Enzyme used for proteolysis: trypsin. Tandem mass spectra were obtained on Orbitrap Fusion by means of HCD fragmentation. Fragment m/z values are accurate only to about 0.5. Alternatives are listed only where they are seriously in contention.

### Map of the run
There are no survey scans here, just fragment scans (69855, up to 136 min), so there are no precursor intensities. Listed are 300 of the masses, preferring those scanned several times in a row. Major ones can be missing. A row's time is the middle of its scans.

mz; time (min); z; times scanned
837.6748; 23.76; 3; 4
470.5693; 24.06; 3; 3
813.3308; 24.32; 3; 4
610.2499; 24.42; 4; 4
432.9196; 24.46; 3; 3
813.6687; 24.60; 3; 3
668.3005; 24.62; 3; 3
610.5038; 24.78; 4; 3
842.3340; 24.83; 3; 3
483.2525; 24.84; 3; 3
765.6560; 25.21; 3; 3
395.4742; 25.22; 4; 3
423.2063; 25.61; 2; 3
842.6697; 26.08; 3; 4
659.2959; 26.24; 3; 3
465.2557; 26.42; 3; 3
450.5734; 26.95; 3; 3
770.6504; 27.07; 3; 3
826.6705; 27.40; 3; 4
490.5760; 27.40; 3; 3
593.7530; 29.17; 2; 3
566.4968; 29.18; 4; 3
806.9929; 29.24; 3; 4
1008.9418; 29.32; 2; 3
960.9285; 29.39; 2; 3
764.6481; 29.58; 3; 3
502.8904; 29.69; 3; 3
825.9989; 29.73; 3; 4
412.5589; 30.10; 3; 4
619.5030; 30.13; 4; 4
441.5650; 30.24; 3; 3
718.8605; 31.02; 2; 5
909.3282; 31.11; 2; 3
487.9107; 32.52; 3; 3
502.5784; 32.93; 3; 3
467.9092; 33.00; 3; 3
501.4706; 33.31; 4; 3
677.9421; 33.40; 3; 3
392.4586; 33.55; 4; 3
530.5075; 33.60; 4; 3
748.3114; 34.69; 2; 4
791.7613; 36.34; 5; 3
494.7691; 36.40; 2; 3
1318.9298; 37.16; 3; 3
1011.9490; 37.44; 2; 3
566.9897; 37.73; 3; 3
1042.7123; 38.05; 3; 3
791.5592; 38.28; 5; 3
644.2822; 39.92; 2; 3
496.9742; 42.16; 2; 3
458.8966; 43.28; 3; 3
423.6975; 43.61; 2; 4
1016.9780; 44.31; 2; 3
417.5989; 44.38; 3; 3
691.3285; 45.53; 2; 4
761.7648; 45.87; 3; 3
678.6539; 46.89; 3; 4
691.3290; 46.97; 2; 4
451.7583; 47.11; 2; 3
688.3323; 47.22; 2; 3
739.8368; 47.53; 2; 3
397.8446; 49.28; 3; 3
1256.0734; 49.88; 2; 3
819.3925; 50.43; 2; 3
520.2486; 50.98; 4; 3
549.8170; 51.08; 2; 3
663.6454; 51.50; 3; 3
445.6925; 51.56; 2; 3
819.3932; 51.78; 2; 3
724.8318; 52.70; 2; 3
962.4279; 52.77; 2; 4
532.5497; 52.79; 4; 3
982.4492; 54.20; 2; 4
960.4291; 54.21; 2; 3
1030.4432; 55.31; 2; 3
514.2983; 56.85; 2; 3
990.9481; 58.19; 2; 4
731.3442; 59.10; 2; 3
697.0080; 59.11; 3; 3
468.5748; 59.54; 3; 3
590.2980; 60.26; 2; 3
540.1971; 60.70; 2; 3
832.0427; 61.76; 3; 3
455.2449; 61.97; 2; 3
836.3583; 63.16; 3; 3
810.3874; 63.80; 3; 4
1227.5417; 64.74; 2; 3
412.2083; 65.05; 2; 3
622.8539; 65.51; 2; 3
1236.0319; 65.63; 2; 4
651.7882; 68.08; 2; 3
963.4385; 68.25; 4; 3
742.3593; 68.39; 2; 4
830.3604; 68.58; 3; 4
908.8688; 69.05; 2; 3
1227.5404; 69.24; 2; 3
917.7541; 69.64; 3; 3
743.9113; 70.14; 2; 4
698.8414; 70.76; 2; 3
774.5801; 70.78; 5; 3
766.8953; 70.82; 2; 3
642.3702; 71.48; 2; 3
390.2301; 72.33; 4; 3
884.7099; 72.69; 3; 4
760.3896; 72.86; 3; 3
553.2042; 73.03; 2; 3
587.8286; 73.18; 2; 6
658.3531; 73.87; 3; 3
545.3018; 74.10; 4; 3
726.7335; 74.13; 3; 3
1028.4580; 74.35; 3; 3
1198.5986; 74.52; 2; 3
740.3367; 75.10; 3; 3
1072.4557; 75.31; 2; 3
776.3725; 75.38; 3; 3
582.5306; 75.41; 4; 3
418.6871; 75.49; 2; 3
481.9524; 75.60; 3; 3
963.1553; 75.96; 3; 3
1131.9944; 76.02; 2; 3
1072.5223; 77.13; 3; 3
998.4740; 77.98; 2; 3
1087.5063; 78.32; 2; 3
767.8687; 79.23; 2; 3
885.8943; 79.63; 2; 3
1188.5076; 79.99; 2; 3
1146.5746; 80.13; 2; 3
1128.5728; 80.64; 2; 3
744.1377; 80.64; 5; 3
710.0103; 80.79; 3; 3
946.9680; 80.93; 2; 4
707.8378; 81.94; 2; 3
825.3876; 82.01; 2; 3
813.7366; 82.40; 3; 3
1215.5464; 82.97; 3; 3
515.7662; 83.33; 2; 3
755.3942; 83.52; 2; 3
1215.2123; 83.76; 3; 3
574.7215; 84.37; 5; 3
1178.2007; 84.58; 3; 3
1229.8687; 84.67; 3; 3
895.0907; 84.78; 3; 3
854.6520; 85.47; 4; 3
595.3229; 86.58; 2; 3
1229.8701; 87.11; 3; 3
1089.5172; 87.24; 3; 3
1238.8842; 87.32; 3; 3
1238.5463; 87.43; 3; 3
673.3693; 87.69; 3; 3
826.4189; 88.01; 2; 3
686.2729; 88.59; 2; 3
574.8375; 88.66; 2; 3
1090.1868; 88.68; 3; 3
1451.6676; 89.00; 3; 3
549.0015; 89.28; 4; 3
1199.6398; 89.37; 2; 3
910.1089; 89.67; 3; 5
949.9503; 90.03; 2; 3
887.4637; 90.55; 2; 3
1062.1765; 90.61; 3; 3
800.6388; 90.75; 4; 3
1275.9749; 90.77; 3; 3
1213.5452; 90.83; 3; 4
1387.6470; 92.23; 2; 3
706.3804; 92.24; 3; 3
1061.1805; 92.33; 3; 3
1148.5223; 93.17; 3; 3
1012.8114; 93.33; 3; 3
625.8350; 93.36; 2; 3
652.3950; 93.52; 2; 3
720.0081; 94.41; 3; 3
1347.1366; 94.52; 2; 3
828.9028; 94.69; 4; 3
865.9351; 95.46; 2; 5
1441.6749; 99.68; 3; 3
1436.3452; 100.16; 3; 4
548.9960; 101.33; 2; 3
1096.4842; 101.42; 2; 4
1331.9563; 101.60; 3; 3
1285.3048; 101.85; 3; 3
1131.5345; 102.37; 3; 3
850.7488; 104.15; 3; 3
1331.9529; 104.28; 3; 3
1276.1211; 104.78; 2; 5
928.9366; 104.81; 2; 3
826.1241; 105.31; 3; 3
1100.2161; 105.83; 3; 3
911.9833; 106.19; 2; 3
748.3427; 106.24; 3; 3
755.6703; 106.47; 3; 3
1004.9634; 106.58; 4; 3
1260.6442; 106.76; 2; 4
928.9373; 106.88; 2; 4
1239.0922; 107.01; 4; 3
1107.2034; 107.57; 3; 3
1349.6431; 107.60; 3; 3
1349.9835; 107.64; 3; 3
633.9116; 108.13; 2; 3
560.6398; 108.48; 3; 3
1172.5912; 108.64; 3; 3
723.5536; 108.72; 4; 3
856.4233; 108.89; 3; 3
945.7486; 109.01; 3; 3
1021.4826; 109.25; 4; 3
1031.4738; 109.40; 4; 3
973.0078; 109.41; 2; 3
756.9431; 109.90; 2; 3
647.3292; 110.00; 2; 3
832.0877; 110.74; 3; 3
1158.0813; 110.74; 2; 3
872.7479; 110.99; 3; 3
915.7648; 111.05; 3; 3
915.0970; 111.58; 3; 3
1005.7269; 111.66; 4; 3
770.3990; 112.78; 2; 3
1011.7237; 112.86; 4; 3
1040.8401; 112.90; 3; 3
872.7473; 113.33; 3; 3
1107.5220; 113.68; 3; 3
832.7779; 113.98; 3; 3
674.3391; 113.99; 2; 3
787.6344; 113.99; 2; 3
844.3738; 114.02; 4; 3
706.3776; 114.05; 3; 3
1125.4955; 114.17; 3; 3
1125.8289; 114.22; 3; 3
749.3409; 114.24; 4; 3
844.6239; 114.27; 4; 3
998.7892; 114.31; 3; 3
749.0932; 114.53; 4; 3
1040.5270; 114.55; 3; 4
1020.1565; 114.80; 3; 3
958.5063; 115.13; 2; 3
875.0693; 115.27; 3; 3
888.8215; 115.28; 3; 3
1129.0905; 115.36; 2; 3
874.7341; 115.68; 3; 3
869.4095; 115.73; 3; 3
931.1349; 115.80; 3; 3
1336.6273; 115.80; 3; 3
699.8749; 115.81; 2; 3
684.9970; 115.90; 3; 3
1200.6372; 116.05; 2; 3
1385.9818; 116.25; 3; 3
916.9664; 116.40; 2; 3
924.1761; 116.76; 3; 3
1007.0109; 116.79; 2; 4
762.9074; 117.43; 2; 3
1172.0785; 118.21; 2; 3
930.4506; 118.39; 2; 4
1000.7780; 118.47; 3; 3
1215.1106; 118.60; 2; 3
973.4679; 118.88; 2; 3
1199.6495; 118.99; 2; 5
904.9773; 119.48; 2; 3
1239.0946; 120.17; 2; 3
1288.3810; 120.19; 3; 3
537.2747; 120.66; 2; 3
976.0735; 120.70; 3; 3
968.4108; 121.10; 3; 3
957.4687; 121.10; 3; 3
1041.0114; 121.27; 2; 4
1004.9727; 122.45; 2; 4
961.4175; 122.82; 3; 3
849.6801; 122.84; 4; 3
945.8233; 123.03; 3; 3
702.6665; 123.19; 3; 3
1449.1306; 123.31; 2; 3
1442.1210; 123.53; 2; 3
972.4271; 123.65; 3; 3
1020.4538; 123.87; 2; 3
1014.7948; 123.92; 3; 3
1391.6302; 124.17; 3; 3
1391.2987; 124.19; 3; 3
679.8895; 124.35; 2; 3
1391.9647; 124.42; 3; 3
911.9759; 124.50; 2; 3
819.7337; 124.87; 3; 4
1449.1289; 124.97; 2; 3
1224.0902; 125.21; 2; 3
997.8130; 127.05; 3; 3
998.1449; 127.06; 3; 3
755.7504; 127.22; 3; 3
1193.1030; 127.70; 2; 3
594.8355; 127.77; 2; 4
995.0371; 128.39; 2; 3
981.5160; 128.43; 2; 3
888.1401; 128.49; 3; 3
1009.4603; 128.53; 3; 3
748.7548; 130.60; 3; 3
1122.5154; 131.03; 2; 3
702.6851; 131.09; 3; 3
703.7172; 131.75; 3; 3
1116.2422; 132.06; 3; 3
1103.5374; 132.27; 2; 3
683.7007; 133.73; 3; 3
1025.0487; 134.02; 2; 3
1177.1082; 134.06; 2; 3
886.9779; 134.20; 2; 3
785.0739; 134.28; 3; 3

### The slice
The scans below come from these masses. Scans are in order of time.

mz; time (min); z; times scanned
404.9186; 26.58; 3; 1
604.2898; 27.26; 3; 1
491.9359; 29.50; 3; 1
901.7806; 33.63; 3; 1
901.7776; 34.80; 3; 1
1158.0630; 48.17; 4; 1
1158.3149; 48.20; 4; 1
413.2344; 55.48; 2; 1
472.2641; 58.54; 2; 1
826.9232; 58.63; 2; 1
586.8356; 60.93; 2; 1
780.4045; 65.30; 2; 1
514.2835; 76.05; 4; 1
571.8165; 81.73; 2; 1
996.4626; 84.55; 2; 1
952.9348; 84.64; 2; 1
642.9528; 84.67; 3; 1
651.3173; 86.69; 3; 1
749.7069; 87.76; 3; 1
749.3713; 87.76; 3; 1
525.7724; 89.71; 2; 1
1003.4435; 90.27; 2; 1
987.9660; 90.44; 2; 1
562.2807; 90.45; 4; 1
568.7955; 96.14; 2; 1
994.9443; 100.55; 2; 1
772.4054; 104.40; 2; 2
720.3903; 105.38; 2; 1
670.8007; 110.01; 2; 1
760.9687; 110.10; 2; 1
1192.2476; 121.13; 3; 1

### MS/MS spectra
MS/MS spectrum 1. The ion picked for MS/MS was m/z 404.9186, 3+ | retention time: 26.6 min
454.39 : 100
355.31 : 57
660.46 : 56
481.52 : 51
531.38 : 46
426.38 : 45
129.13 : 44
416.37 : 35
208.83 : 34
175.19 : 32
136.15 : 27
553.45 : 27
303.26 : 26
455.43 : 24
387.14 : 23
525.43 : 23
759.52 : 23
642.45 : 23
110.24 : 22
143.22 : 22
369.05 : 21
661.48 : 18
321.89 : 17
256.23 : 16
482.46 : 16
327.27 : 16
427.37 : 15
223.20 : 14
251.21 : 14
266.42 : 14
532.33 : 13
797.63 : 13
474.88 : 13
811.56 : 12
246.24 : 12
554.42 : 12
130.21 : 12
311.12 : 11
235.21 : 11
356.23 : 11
Rank 1: RVVVVEDIKR (0.99)
Assignments: 454.39 = b4, 355.31 = b3, 660.46 = y5, 531.38 = y4, 426.38 = a4, 129.13 = a1, 416.37 = y3, 208.83 = y3 2+, 175.19 = y1, 553.45 = b5, 303.26 = y2, 455.43 = b4 13C, 759.52 = y6, 642.45 = y5-H2O, 661.48 = y5 13C, 321.89 = y5-H2O 2+, 256.23 = b2, 327.27 = a3, 266.42 = y4 2+, 532.33 = y4 13C, 797.63 = b7, 554.42 = b5 13C, 356.23 = b3 13C

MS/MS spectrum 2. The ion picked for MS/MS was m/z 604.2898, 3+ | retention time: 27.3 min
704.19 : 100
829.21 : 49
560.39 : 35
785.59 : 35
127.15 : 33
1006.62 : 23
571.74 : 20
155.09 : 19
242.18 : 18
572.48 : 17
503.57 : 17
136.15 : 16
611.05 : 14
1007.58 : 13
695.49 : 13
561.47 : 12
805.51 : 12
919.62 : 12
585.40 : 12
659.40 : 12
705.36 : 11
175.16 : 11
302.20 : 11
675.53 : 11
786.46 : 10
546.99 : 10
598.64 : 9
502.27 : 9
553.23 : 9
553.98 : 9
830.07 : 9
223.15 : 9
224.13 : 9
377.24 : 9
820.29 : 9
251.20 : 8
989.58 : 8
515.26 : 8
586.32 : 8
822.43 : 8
Rank 1: GPSYGEDVSNTTTAQKR (0.99)
Assignments: 704.19 = y13 2+, 829.21 = y15 2+, 785.59 = y14 2+, 127.15 = a2, 1006.62 = y9 or b10, 155.09 = b2, 242.18 = b3, 136.15 = immonium Y, 611.05 = y11 2+, 805.51 = y7, 919.62 = y8, 585.40 = y5-H2O or y16 3+, 175.16 = y1, 302.20 = y5 2+, 675.53 = y12 2+, 598.64 = prec-H2O 3+, 502.27 = y4, 553.23 = y10 2+ or y15 3+, 377.24 = a4

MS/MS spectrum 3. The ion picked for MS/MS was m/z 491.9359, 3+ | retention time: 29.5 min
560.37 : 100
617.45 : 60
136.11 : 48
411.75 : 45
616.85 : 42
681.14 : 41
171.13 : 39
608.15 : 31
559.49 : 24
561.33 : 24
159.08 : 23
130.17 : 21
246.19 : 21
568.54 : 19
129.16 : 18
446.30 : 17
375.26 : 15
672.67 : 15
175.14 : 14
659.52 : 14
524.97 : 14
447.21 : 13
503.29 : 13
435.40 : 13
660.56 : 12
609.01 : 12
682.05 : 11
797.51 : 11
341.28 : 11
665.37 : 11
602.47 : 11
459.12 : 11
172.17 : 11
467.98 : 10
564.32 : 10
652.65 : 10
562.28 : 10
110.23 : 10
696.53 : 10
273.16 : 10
Rank 1: LGAPSNHTHLALSR (0.99)
Assignments: 411.75 = y11 3+, 616.85 = y11 2+, 681.14 = y13 2+, 171.13 = b2, 559.49 = y5 or y10-H2O 2+, 568.54 = y10 2+, 446.30 = y4, 375.26 = y3, 175.14 = y1, 524.97 = y9 2+, 435.40 = y12 3+, 797.51 = y7, 467.98 = y8 2+, 652.65 = y12 2+, 110.23 = immonium H, 696.53 = y6

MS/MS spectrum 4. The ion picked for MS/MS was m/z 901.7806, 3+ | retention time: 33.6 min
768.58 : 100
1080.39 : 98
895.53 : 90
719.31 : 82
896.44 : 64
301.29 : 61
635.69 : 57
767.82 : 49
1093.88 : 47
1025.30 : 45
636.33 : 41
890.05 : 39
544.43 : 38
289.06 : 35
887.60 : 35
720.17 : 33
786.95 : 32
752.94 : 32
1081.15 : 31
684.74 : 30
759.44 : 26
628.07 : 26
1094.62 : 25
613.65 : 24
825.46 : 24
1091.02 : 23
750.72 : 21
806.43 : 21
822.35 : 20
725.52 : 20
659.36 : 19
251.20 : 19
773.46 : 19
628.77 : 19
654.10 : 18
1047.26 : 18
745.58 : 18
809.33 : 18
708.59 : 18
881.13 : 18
Rank 1: TQDATHGNSLSHRVP(+15.99)GSIGQNQTPGK (0.35)
Assignments: 301.29 = y3, 1025.30 = b10 or y20 2+, 636.33 = b6-H2O, 752.94 = b14 2+, 825.46 = b8, 725.52 = b21 3+, 809.33 = b15 2+

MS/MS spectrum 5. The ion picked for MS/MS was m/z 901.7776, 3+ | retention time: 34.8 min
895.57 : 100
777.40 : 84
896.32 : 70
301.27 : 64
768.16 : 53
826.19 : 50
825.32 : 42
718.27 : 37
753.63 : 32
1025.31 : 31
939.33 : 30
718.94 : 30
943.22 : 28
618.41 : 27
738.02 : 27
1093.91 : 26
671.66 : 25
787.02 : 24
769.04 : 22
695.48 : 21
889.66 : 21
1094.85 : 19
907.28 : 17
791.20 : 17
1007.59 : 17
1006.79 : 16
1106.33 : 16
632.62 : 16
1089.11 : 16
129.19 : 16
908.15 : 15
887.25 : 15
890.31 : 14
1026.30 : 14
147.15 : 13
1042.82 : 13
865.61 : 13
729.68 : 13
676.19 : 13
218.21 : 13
Rank 1: none found

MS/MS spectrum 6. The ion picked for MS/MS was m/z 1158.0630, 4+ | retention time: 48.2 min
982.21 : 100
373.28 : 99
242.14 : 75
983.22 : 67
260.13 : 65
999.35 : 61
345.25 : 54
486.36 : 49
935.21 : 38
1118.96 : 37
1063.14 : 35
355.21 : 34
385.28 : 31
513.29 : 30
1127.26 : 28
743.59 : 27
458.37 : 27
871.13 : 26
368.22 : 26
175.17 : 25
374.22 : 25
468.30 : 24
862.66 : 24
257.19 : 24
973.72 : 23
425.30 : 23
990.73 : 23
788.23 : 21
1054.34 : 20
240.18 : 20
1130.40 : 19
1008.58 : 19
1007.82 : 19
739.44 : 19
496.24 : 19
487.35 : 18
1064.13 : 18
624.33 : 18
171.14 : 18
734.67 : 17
Rank 1: STAILPEQQQQQQQQQQQQQQQQQQQQQQQQQQYHIR (0.90)
Assignments: 373.28 = b4, 242.14 = b3-H2O, 260.13 = b3, 999.35 = y15 2+, 486.36 = b5, 935.21 = y14 2+, 1063.14 = y16 2+, 355.21 = b4-H2O, 1127.26 = y17 2+, 458.37 = a5, 871.13 = y13 2+, 175.17 = y1, 374.22 = b4 13C, 468.30 = b5-H2O, 425.30 = y3, 487.35 = b5 13C, 171.14 = b2-H2O

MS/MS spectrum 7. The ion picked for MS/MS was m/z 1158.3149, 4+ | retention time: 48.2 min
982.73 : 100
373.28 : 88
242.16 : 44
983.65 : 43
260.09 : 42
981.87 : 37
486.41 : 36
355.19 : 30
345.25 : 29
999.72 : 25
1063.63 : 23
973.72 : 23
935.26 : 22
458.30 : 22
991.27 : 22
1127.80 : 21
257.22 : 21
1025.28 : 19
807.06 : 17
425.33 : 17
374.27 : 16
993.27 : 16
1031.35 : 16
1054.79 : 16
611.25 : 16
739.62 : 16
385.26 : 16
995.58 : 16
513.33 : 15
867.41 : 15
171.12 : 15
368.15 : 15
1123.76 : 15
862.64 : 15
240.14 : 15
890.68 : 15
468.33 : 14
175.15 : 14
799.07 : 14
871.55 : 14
Rank 1: STAILPEQQQQQQQQQQQQQQQQQQQQQQQQQQYHIR selected as M+1 (0.30)
Assignments: 373.28 = b4, 242.16 = b3-H2O, 260.09 = b3, 486.41 = b5, 355.19 = b4-H2O, 345.25 = a4, 935.26 = y14 2+, 458.30 = a5, 807.06 = y12 2+, 425.33 = y3, 374.27 = b4 13C, 171.12 = b2-H2O, 468.33 = b5-H2O, 175.15 = y1

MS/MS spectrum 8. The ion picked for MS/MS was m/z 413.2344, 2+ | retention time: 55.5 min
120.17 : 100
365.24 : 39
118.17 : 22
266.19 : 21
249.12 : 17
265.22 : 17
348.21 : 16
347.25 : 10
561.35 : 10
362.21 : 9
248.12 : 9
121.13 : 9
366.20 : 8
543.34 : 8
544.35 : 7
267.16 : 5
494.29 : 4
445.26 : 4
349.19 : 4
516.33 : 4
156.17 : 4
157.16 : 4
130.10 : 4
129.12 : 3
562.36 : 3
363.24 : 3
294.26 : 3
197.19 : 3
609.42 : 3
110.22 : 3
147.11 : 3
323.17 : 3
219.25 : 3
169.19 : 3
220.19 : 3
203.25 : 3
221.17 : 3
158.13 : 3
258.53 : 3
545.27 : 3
Rank 1: QHVPVFV (0.99)
Assignments: 120.17 = immonium F, 365.24 = b3, 118.17 = y1, 266.19 = b2, 249.12 = b2-NH3, 265.22 = y2, 348.21 = b3-NH3, 347.25 = b3-H2O, 561.35 = b5, 248.12 = b2-H2O, 366.20 = b3 13C, 543.34 = b5-H2O, 445.26 = b4-NH3, 562.36 = b5 13C, 110.22 = immonium H

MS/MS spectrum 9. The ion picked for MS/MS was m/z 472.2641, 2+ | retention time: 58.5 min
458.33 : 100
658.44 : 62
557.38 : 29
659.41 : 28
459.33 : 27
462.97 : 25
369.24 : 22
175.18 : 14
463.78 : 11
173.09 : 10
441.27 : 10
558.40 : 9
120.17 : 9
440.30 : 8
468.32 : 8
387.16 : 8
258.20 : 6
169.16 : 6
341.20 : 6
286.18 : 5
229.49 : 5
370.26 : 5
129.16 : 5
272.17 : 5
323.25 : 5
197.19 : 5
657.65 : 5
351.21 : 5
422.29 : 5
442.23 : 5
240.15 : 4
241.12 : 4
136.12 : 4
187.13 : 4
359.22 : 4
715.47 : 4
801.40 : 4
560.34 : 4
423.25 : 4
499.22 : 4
Rank 1: ARITDTIGP (0.98)
Assignments: 658.44 = b6, 557.38 = b5, 659.41 = b6 13C, 369.24 = y4-H2O, 173.09 = y2, 558.40 = b5 13C, 387.16 = y4, 341.20 = b3, 286.18 = y3, 370.26 = y4-H2O 13C, 323.25 = b3-H2O, 442.23 = b4

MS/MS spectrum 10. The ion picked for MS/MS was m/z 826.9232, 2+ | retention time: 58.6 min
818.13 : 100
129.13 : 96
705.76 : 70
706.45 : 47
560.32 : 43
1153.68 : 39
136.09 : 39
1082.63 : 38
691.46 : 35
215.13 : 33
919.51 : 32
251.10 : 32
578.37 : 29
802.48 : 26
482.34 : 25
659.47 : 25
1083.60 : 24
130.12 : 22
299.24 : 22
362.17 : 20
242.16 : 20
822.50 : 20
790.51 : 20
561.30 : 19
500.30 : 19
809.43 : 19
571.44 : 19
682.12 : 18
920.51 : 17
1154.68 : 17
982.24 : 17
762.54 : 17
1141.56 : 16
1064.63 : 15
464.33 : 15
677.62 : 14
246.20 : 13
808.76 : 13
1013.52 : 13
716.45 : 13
Rank 1: EIKEAYEVLTDSQK (0.99)
Assignments: 818.13 = prec-H2O 2+, 129.13 = y1-H2O, 705.76 = y12 2+, 560.32 = y5-H2O, 1153.68 = y10, 136.09 = immonium Y, 1082.63 = y9, 691.46 = y6, 215.13 = a2, 919.51 = y8, 578.37 = y5, 482.34 = b4-H2O, 1083.60 = y9 13C, 362.17 = y3, 790.51 = y7, 500.30 = b4, 571.44 = b5, 920.51 = y8 13C, 1154.68 = y10 13C, 762.54 = y13 2+, 1064.63 = y9-H2O, 716.45 = b6-H2O

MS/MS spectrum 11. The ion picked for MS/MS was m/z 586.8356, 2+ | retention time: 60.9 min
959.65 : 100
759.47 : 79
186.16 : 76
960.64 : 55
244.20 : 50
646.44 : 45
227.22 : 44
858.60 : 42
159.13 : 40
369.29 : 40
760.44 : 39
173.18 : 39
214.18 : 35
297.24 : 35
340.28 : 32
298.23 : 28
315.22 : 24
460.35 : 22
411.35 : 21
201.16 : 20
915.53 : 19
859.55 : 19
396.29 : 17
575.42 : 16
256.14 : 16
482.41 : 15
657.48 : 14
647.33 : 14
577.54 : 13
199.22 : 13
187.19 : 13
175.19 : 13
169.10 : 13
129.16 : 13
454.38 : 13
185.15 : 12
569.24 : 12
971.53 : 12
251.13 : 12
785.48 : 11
Rank 1: NVTVLADTAIR (0.99)
Assignments: 959.65 = y9, 759.47 = y7, 186.16 = a2, 960.64 = y9 13C, 646.44 = y6, 858.60 = y8, 760.44 = y7 13C, 214.18 = b2, 297.24 = b3-H2O, 315.22 = b3, 460.35 = y4, 859.55 = y8 13C, 396.29 = b4-H2O, 575.42 = y5, 647.33 = y6 13C, 175.19 = y1

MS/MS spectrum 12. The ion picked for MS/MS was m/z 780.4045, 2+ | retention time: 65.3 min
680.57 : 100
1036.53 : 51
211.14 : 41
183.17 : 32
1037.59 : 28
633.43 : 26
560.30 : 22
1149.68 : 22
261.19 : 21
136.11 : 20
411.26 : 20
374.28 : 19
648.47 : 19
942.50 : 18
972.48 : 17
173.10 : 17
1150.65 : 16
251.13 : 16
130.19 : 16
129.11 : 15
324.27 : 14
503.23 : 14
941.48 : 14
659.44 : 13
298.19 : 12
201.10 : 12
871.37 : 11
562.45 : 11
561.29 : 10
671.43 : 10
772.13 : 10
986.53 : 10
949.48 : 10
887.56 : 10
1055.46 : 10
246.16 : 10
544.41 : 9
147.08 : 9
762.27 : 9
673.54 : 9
Rank 1: AEPLISEM(+15.99)EAVINK (0.99)
Assignments: 680.57 = y12 2+, 1036.53 = y9, 183.17 = b2-H2O, 1037.59 = y9 13C, 1149.68 = y10, 261.19 = y2, 411.26 = b4, 374.28 = y3, 173.10 = a2, 1150.65 = y10 13C, 130.19 = y1-NH3, 129.11 = y1-H2O, 298.19 = b3, 201.10 = b2, 671.43 = y12-H2O 2+, 949.48 = y8, 887.56 = b8, 544.41 = y5, 147.08 = y1, 673.54 = y6

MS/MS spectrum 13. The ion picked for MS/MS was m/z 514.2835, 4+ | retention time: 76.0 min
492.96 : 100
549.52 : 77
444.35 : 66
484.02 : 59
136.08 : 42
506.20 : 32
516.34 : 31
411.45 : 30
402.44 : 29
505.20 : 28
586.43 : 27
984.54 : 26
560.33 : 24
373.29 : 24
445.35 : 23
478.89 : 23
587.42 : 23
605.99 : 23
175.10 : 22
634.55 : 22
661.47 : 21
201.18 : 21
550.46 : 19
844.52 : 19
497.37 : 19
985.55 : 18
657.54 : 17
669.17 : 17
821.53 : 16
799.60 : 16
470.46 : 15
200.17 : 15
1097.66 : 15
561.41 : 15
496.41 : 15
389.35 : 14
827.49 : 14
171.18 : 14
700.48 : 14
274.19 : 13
Rank 1: HRPDITTYLLGSNAAAVVR (0.99)
Assignments: 492.96 = b8 2+, 549.52 = b9 2+, 444.35 = y4, 136.08 = immonium Y, 506.20 = b4, 411.45 = b7 2+, 586.43 = y6, 984.54 = b8, 373.29 = y3, 445.35 = y4 13C, 605.99 = b10 2+, 175.10 = y1, 634.55 = b11 2+, 844.52 = y9, 497.37 = y5-H2O, 985.55 = b8 13C, 821.53 = b7, 470.46 = y10-H2O 2+, 1097.66 = b9, 827.49 = y9-NH3, 700.48 = y7, 274.19 = y2

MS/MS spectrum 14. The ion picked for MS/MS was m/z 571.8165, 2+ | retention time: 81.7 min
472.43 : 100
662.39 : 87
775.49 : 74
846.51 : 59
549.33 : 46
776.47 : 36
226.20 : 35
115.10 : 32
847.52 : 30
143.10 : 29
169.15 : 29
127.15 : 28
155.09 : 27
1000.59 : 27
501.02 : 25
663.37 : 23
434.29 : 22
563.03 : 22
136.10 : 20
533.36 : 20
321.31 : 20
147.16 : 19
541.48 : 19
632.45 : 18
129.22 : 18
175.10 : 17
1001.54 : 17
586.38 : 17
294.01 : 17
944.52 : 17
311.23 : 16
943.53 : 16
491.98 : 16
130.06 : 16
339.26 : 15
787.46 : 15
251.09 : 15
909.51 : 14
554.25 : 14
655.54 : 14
Rank 1: AAGPALLDACLK (0.90)
Assignments: 472.43 = y9 2+, 662.39 = y6, 775.49 = y7, 846.51 = y8, 549.33 = y5, 776.47 = y7 13C, 115.10 = a2, 847.52 = y8 13C, 143.10 = b2, 1000.59 = y10, 501.02 = y10 2+, 663.37 = y6 13C, 434.29 = y4, 563.03 = prec-H2O 2+, 147.16 = y1, 129.22 = y1-H2O, 1001.54 = y10 13C, 943.53 = y9, 491.98 = y10-H2O 2+

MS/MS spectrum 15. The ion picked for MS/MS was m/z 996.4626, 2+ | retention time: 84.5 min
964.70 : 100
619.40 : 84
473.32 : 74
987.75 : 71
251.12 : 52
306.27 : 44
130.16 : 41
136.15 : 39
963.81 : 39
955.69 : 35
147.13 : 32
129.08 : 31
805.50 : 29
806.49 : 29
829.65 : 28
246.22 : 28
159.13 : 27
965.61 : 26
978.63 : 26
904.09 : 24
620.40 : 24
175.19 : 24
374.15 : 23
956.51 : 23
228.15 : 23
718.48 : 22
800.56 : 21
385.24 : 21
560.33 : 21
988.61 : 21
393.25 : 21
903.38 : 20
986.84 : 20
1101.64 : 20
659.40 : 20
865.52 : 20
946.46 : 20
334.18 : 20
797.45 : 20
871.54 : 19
Rank 1: WFNTNYHYM(+15.99)VPEFVK selected as M+1 (0.98)
Assignments: 619.40 = y5, 306.27 = a2, 130.16 = y1-NH3, 136.15 = immonium Y, 147.13 = y1, 129.08 = y1-H2O, 829.65 = y13 2+, 246.22 = y2, 620.40 = y5 13C, 228.15 = y2-H2O, 718.48 = y6, 393.25 = y3, 986.84 = prec-H2O 2+, 865.52 = y7, 946.46 = b7-NH3, 334.18 = b2

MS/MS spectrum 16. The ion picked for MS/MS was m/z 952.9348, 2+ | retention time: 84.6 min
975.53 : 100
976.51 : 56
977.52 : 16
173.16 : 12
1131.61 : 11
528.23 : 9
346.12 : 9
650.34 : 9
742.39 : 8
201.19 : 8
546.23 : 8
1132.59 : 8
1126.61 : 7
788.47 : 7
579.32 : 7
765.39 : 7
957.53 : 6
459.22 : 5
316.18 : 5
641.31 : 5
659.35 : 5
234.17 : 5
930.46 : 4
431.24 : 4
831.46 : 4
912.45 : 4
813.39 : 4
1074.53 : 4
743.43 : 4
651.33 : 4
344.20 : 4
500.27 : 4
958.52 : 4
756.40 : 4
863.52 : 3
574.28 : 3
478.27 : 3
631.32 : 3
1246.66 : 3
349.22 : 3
Rank 1: SLDDDLDGVPLDATEDSK (0.99)
Assignments: 975.53 = y9, 976.51 = y9 13C, 173.16 = a2, 1131.61 = y11, 528.23 = b5-H2O, 650.34 = y6, 201.19 = b2, 546.23 = b5, 1132.59 = y11 13C, 579.32 = y5, 765.39 = y7, 957.53 = y9-H2O, 316.18 = b3, 641.31 = b6-H2O, 659.35 = b6, 234.17 = y2, 930.46 = b9, 431.24 = b4, 831.46 = b8, 912.45 = b9-H2O, 813.39 = b8-H2O, 1074.53 = y10, 651.33 = y6 13C, 756.40 = b7-H2O, 478.27 = y4, 631.32 = a6, 1246.66 = y12, 349.22 = y3

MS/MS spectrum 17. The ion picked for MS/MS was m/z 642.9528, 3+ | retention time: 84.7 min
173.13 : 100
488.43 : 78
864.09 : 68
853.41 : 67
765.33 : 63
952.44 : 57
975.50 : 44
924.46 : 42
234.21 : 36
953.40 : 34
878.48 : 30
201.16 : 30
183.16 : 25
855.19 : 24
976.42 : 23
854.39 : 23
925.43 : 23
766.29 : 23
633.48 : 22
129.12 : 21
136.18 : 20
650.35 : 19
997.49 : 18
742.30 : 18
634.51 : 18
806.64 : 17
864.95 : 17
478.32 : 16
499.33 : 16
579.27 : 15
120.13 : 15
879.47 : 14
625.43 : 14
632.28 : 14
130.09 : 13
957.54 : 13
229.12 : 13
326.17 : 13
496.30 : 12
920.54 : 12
Relative to scan 16, the neutral mass is about 21.98 Da heavier. The peaks in common include scan 16's b2, y2, y4, y5, y6, y7 and y9. Moved by the same mass: that scan's b8 to 853.41, b9 to 952.44.
Rank 1: SLDDDLDGVPLDATEDSK with a sodium ion in place of a proton (+21.982 Da); the site is not settled (0.90)
Assignments: 173.13 = a2, 488.43 = y9 2+, 864.09 = y16 2+, 853.41 = b8, 765.33 = y7, 952.44 = b9, 975.50 = y9, 234.21 = y2, 953.40 = b9 13C, 878.48 = y8, 201.16 = b2, 183.16 = b2-H2O, 976.42 = y9 13C, 854.39 = b8 13C, 766.29 = y7 13C, 129.12 = y1-H2O, 650.35 = y6, 806.64 = y15 2+, 478.32 = y4, 579.27 = y5, 879.47 = y8 13C, 632.28 = y6-H2O, 957.54 = y9-H2O, 920.54 = y17 2+

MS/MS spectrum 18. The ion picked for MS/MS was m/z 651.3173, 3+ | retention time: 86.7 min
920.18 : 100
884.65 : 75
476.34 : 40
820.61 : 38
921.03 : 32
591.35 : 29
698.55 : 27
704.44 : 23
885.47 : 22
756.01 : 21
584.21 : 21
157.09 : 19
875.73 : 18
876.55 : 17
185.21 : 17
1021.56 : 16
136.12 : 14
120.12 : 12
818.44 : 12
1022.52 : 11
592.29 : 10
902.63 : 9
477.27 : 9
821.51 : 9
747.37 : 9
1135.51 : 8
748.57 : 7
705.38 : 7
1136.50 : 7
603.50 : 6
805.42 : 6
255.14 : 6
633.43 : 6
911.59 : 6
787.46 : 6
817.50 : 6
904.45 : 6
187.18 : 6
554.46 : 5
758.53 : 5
Rank 1: IAQEDCRN[+0.9840]GFLLDGFPR (0.40)
Assignments: 920.18 = y16 2+, 884.65 = y15 2+, 476.34 = y4, 820.61 = y14 2+, 591.35 = y5, 698.55 = y12 2+, 704.44 = y6, 756.01 = y13 2+, 185.21 = b2, 1021.56 = y9, 120.12 = immonium F, 1022.52 = y9 13C, 592.29 = y5 13C, 477.27 = y4 13C, 1135.51 = b10, 705.38 = y6 13C, 255.14 = y2-NH3, 817.50 = y7, 758.53 = b14-H2O 2+

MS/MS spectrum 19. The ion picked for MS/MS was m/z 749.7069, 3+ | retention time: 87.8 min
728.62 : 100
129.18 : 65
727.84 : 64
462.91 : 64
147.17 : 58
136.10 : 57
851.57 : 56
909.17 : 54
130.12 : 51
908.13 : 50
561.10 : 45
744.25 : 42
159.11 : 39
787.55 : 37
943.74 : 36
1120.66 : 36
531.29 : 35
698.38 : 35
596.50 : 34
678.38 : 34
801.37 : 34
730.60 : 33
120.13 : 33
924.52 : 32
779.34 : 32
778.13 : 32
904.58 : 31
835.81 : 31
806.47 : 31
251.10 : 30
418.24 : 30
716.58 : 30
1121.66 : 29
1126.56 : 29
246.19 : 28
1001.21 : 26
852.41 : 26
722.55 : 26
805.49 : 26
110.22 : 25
Rank 1: KDM(+15.99)QEMFEAPVHLELWVK selected as M+1 (0.60); KDMQEM(+15.99)FEAPVHLELWVK selected as M+1 (0.40)
The peaks do not settle the modification site.
Assignments (first sequence): 129.18 = y1-H2O, 462.91 = y7 2+, 147.17 = y1, 851.57 = b14 2+, 908.13 = b15 2+, 561.10 = y9 2+, 159.11 = immonium W, 787.55 = y6, 1120.66 = y9, 596.50 = y10 2+, 730.60 = b12 2+, 120.13 = immonium F, 924.52 = y7, 779.34 = b6, 1121.66 = y9 13C, 1126.56 = b9, 246.19 = y2, 1001.21 = b16 2+, 110.22 = immonium H

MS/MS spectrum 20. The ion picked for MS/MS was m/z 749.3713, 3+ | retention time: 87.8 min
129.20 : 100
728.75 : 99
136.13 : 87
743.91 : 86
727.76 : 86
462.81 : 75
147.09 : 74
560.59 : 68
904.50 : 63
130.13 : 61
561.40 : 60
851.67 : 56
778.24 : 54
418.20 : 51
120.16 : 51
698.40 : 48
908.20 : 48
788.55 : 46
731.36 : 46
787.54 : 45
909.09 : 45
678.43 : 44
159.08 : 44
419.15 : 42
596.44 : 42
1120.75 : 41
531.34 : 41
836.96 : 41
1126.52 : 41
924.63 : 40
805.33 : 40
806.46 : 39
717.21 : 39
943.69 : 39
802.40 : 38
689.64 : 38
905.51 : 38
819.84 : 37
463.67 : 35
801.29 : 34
Rank 1: KDMQEM(+15.99)FEAPVHLELWVK (0.45); KDM(+15.99)QEMFEAPVHLELWVK (0.40)
The peaks do not settle the modification site.
Assignments (first sequence): 129.20 = y1-H2O, 147.09 = y1, 851.67 = b14 2+, 120.16 = immonium F, 908.20 = b15 2+, 787.54 = y6, 159.08 = immonium W, 596.44 = y10 2+, 1120.75 = y9, 1126.52 = b9, 924.63 = y7

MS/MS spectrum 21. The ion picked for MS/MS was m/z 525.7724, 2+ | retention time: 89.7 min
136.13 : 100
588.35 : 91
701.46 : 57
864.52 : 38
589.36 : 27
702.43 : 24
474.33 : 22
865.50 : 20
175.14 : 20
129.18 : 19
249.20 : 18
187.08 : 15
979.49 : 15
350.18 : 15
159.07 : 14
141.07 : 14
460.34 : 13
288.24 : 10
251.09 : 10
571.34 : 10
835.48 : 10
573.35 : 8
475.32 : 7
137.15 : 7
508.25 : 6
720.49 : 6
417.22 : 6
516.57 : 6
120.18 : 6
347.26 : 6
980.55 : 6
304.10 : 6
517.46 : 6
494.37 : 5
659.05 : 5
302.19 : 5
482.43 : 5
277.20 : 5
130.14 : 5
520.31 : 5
Rank 1: ADYLNWLR (0.99)
Assignments: 136.13 = immonium Y, 588.35 = y4, 701.46 = y5, 864.52 = y6, 589.36 = y4 13C, 702.43 = y5 13C, 474.33 = y3, 865.50 = y6 13C, 175.14 = y1, 187.08 = b2, 979.49 = y7, 350.18 = b3, 288.24 = y2, 571.34 = y4-NH3, 475.32 = y3 13C, 980.55 = y7 13C

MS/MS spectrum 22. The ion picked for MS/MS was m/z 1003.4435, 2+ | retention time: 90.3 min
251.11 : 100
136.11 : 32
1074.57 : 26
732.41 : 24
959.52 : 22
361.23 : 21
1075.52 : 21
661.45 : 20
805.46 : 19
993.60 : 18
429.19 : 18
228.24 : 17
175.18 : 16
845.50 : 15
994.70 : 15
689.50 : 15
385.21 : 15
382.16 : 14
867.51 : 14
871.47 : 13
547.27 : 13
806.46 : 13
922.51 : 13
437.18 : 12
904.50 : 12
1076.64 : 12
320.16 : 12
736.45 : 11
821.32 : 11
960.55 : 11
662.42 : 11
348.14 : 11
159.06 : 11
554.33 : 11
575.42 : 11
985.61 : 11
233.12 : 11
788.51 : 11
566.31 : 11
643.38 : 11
Rank 1: YAM(+15.99)GN(+0.98)YTLDNLANGEWR selected as M+1 (0.75); YAM(+15.99)GNYTLDN(+0.98)LANGEWR selected as M+1 (0.10)
Assignments (first sequence): 1074.57 = y9, 732.41 = y6, 959.52 = y8, 361.23 = y2, 1075.52 = y9 13C, 661.45 = y5, 175.18 = y1, 845.50 = y7, 382.16 = b3, 547.27 = y4, 960.55 = y8 13C, 662.42 = y5 13C, 159.06 = immonium W, 554.33 = b5, 643.38 = y5-H2O

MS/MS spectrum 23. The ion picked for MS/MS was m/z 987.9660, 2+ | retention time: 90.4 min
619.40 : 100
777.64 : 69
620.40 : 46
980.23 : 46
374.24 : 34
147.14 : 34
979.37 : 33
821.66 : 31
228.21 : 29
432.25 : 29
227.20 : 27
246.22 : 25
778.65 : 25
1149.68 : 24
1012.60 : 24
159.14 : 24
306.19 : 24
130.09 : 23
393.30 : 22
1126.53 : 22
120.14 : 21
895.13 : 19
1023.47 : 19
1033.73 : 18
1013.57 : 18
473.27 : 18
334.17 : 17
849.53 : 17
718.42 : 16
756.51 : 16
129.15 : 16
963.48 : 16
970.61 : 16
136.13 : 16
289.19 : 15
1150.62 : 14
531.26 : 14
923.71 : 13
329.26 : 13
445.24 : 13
Rank 1: WFNTNYHYMVPEFVK (0.99)
Assignments: 619.40 = y5, 620.40 = y5 13C, 147.14 = y1, 979.37 = prec-H2O 2+, 821.66 = y13 2+, 228.21 = y2-H2O, 246.22 = y2, 1149.68 = y9, 1012.60 = y8, 306.19 = a2, 130.09 = y1-NH3, 393.30 = y3, 1126.53 = b8, 120.14 = immonium F, 895.13 = y14 2+, 1013.57 = y8 13C, 334.17 = b2, 849.53 = y7, 718.42 = y6, 129.15 = y1-H2O, 963.48 = b7, 136.13 = immonium Y, 1150.62 = y9 13C, 531.26 = b4-H2O

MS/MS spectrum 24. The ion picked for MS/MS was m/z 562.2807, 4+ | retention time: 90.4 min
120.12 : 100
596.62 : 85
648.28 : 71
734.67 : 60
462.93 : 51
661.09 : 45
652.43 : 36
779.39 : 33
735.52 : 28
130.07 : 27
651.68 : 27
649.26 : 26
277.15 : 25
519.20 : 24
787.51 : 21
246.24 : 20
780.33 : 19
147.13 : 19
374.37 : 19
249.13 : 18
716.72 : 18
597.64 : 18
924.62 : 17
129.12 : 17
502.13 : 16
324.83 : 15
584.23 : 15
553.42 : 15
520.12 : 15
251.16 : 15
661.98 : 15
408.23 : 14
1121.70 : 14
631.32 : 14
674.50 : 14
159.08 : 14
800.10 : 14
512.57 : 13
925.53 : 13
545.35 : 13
Rank 1: KDM(+15.99)QEMFEAPVHLELWVK (0.99)
Assignments: 120.12 = immonium F, 596.62 = y10 2+, 648.28 = b5, 734.67 = y12 2+, 462.93 = y7 2+, 661.09 = y11 2+, 779.39 = b6, 130.07 = y1-NH3, 649.26 = b5 13C, 519.20 = b4, 787.51 = y6, 246.24 = y2, 780.33 = b6 13C, 147.13 = y1, 924.62 = y7, 129.12 = y1-H2O, 324.83 = b5 2+, 631.32 = b5-NH3, 674.50 = y5, 159.08 = immonium W, 800.10 = y13 2+, 512.57 = y8 2+, 545.35 = y4

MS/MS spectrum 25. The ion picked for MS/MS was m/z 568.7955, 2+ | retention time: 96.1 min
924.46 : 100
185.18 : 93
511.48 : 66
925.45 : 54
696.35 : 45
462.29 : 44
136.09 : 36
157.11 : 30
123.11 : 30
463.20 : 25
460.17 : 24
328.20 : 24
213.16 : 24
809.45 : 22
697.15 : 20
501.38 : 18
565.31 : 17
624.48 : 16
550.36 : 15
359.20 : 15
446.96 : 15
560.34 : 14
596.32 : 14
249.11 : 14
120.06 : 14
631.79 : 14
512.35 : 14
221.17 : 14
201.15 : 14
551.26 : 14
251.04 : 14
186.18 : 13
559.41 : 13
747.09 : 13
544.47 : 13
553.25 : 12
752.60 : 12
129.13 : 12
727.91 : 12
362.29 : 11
Rank 1: VIDLMCPFAK (0.90)
Assignments: 924.46 = y8, 185.18 = a2, 925.45 = y8 13C, 696.35 = y6, 462.29 = y4, 328.20 = b3, 213.16 = b2, 809.45 = y7, 697.15 = y6 13C, 565.31 = y5, 120.06 = immonium F, 201.15 = y2-NH3, 129.13 = y1-H2O

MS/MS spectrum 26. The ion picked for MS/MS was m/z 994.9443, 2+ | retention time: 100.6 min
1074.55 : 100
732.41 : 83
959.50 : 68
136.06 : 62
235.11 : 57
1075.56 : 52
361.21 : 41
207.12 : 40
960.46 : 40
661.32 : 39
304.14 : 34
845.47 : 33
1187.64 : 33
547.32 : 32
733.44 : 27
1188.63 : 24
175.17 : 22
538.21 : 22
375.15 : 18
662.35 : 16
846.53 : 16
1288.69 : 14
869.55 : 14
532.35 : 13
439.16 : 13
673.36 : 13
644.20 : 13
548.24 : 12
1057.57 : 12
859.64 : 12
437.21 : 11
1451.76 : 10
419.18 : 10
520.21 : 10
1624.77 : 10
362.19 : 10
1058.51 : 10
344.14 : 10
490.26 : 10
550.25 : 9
Rank 1: YAMGN(+0.98)YTLDNLANGEWR (0.95)
Assignments: 1074.55 = y9, 732.41 = y6, 959.50 = y8, 235.11 = b2, 1075.56 = y9 13C, 361.21 = y2, 207.12 = a2, 960.46 = y8 13C, 661.32 = y5, 845.47 = y7, 1187.64 = y10, 547.32 = y4, 733.44 = y6 13C, 1188.63 = y10 13C, 175.17 = y1, 538.21 = b5, 662.35 = y5 13C, 846.53 = y7 13C, 1288.69 = y11, 673.36 = a6, 548.24 = y4 13C, 1057.57 = y9-NH3, 1451.76 = y12, 520.21 = b5-H2O, 362.19 = y2 13C, 1058.51 = y9-NH3 13C, 344.14 = y2-NH3, 490.26 = y3

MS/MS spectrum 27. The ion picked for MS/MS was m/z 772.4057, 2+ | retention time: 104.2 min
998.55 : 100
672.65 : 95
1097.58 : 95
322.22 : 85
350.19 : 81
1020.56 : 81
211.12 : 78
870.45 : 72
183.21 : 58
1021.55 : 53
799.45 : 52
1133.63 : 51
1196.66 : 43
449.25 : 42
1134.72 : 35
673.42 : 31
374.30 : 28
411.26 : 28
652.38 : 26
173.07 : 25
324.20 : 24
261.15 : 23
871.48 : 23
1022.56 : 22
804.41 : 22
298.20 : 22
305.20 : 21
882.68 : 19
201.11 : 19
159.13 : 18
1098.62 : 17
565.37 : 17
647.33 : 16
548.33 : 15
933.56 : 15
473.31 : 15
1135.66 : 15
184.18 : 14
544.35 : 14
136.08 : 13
Compared with scan 12, this peptide measures about 16.00 Da lighter. Recurring here: that scan's b2, b3, b4, y2, y3, y5 and y6. Shifted by that mass, divided by the ion's charge: that scan's b8 to 871.48, y8 to 933.56, y9 to 1020.56, y10 to 1133.63, y12 2+ to 672.65.
Rank 1: AEPLISEMEAVINK (0.99)
Assignments: 672.65 = y12 2+, 1020.56 = y9, 1021.55 = y9 13C, 1133.63 = y10, 1134.72 = y10 13C, 673.42 = y6, 374.30 = y3, 411.26 = b4, 173.07 = a2, 261.15 = y2, 871.48 = b8, 804.41 = y7, 298.20 = b3, 201.11 = b2, 933.56 = y8, 473.31 = y4, 544.35 = y5

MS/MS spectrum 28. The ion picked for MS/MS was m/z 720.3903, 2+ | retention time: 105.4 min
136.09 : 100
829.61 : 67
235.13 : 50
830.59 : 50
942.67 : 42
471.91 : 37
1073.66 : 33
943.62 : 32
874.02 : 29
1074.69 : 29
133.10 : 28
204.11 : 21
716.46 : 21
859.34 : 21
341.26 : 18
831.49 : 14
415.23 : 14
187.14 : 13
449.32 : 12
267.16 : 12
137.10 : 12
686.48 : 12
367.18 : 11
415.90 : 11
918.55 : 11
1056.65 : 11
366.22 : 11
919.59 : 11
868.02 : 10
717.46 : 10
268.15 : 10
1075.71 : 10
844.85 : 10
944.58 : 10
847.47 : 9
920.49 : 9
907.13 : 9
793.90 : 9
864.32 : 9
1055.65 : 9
Rank 1: HPTIPIGLLMYAN (0.99)
Assignments: 136.09 = immonium Y, 829.61 = b8, 235.13 = b2, 942.67 = b9, 471.91 = b9 2+, 1073.66 = b10, 943.62 = b9 13C, 1074.69 = b10 13C, 133.10 = y1, 204.11 = y2, 716.46 = b7, 187.14 = y2-NH3, 449.32 = b4, 367.18 = y3, 717.46 = b7 13C, 1055.65 = b10-H2O

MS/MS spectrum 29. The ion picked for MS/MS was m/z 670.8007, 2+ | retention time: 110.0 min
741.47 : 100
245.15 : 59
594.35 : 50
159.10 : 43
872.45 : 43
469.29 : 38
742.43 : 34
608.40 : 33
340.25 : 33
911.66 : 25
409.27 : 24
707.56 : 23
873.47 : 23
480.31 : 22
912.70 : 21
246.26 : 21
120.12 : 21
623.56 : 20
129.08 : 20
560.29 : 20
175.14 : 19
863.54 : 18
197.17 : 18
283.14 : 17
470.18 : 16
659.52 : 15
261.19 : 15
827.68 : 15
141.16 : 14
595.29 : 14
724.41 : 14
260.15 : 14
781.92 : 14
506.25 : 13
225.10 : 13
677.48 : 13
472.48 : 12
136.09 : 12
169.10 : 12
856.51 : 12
Rank 1: (-17.03)-QIDEMFNAYAR (0.99)
Assignments: 741.47 = y6, 594.35 = y5, 872.45 = y7, 469.29 = b4, 742.43 = y6 13C, 340.25 = b3, 409.27 = y3, 873.47 = y7 13C, 480.31 = y4, 120.12 = immonium F, 175.14 = y1, 197.17 = a2, 470.18 = b4 13C, 595.29 = y5 13C, 724.41 = y6-NH3, 225.10 = b2, 136.09 = immonium Y

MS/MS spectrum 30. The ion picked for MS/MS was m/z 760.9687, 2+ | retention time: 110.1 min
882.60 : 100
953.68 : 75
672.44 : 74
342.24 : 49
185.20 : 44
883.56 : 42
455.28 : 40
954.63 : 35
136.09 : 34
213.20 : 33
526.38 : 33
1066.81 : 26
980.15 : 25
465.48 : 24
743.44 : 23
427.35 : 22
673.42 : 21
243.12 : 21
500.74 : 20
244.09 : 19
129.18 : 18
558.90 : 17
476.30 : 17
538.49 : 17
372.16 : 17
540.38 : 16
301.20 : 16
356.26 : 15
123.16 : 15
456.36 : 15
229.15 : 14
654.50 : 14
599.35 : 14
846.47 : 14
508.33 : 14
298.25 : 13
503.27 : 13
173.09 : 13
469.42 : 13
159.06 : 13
Rank 1: LVELLAPIPVTLDK (0.99)
Assignments: 882.60 = y8, 953.68 = y9, 672.44 = y6, 342.24 = b3, 185.20 = a2, 883.56 = y8 13C, 455.28 = b4, 954.63 = y9 13C, 213.20 = b2, 1066.81 = y10, 427.35 = a4, 673.42 = y6 13C, 129.18 = y1-H2O, 476.30 = y4, 540.38 = a5, 456.36 = b4 13C, 654.50 = y6-H2O

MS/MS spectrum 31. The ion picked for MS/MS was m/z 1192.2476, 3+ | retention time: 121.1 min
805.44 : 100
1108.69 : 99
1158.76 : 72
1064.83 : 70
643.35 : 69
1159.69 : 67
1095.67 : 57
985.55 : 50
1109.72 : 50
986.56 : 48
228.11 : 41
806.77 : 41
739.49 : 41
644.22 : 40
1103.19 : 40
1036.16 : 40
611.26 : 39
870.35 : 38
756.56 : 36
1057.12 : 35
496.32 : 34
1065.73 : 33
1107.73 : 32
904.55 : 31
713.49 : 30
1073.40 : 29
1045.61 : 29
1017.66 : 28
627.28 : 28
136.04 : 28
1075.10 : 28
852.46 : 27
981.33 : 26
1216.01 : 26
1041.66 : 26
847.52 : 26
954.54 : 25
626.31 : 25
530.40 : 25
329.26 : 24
Rank 1: YNNRCLDGQPM[+15.9949]KCNLHMNGNVITSDQPILLR selected as M+1 (0.40); YNNRCLDGQPMKCNLHM[+15.9949]NGNVITSDQPILLR selected as M+1 (0.20)
The peaks do not settle the modification site.
Assignments (first sequence): 805.44 = y21 3+, 739.49 = y6, 611.26 = y5, 496.32 = y4-H2O, 904.55 = y16 2+, 713.49 = y13 2+ or y19 3+, 1017.66 = b17 2+ or y18 2+, 136.04 = immonium Y, 1075.10 = b18 2+, 530.40 = b4-H2O

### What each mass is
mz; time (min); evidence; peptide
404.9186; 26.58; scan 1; RVVVVEDIKR
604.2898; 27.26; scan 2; GPSYGEDVSNTTTAQKR
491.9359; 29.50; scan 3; LGAPSNHTHLALSR
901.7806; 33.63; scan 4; TQDATHGNSLSHRVP(+15.99)GSIGQNQTPGK (only a guess)
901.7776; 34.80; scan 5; unlabelled
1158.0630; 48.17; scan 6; STAILPEQQQQQQQQQQQQQQQQQQQQQQQQQQYHIR
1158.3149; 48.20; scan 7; STAILPEQQQQQQQQQQQQQQQQQQQQQQQQQQYHIR selected as M+1 (only a guess)
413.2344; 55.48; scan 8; QHVPVFV
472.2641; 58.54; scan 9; ARITDTIGP
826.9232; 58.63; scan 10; EIKEAYEVLTDSQK
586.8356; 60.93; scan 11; NVTVLADTAIR
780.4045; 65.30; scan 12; AEPLISEM(+15.99)EAVINK
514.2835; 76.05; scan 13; HRPDITTYLLGSNAAAVVR
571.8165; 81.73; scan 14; AAGPALLDACLK
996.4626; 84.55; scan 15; WFNTNYHYM(+15.99)VPEFVK selected as M+1
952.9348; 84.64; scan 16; SLDDDLDGVPLDATEDSK
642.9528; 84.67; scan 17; SLDDDLDGVPLDATEDSK, carrying a sodium ion in place of a proton (+21.982 Da) at an undetermined site
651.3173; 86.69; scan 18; IAQEDCRN[+0.9840]GFLLDGFPR (only a guess)
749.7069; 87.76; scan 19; KDM(+15.99)QEMFEAPVHLELWVK selected as M+1 (site uncertain)
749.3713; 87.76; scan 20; KDMQEM(+15.99)FEAPVHLELWVK (site uncertain)
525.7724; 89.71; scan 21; ADYLNWLR
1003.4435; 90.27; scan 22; YAM(+15.99)GN(+0.98)YTLDNLANGEWR selected as M+1 (uncertain)
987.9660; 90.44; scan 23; WFNTNYHYMVPEFVK
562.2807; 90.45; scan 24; KDM(+15.99)QEMFEAPVHLELWVK
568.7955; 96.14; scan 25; VIDLMCPFAK
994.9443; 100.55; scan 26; YAMGN(+0.98)YTLDNLANGEWR
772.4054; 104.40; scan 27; AEPLISEMEAVINK
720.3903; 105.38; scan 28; HPTIPIGLLMYAN
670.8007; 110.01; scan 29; (-17.03)-QIDEMFNAYAR
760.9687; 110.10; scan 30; LVELLAPIPVTLDK
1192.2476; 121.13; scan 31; YNNRCLDGQPM[+15.9949]KCNLHMNGNVITSDQPILLR selected as M+1 (only a guess)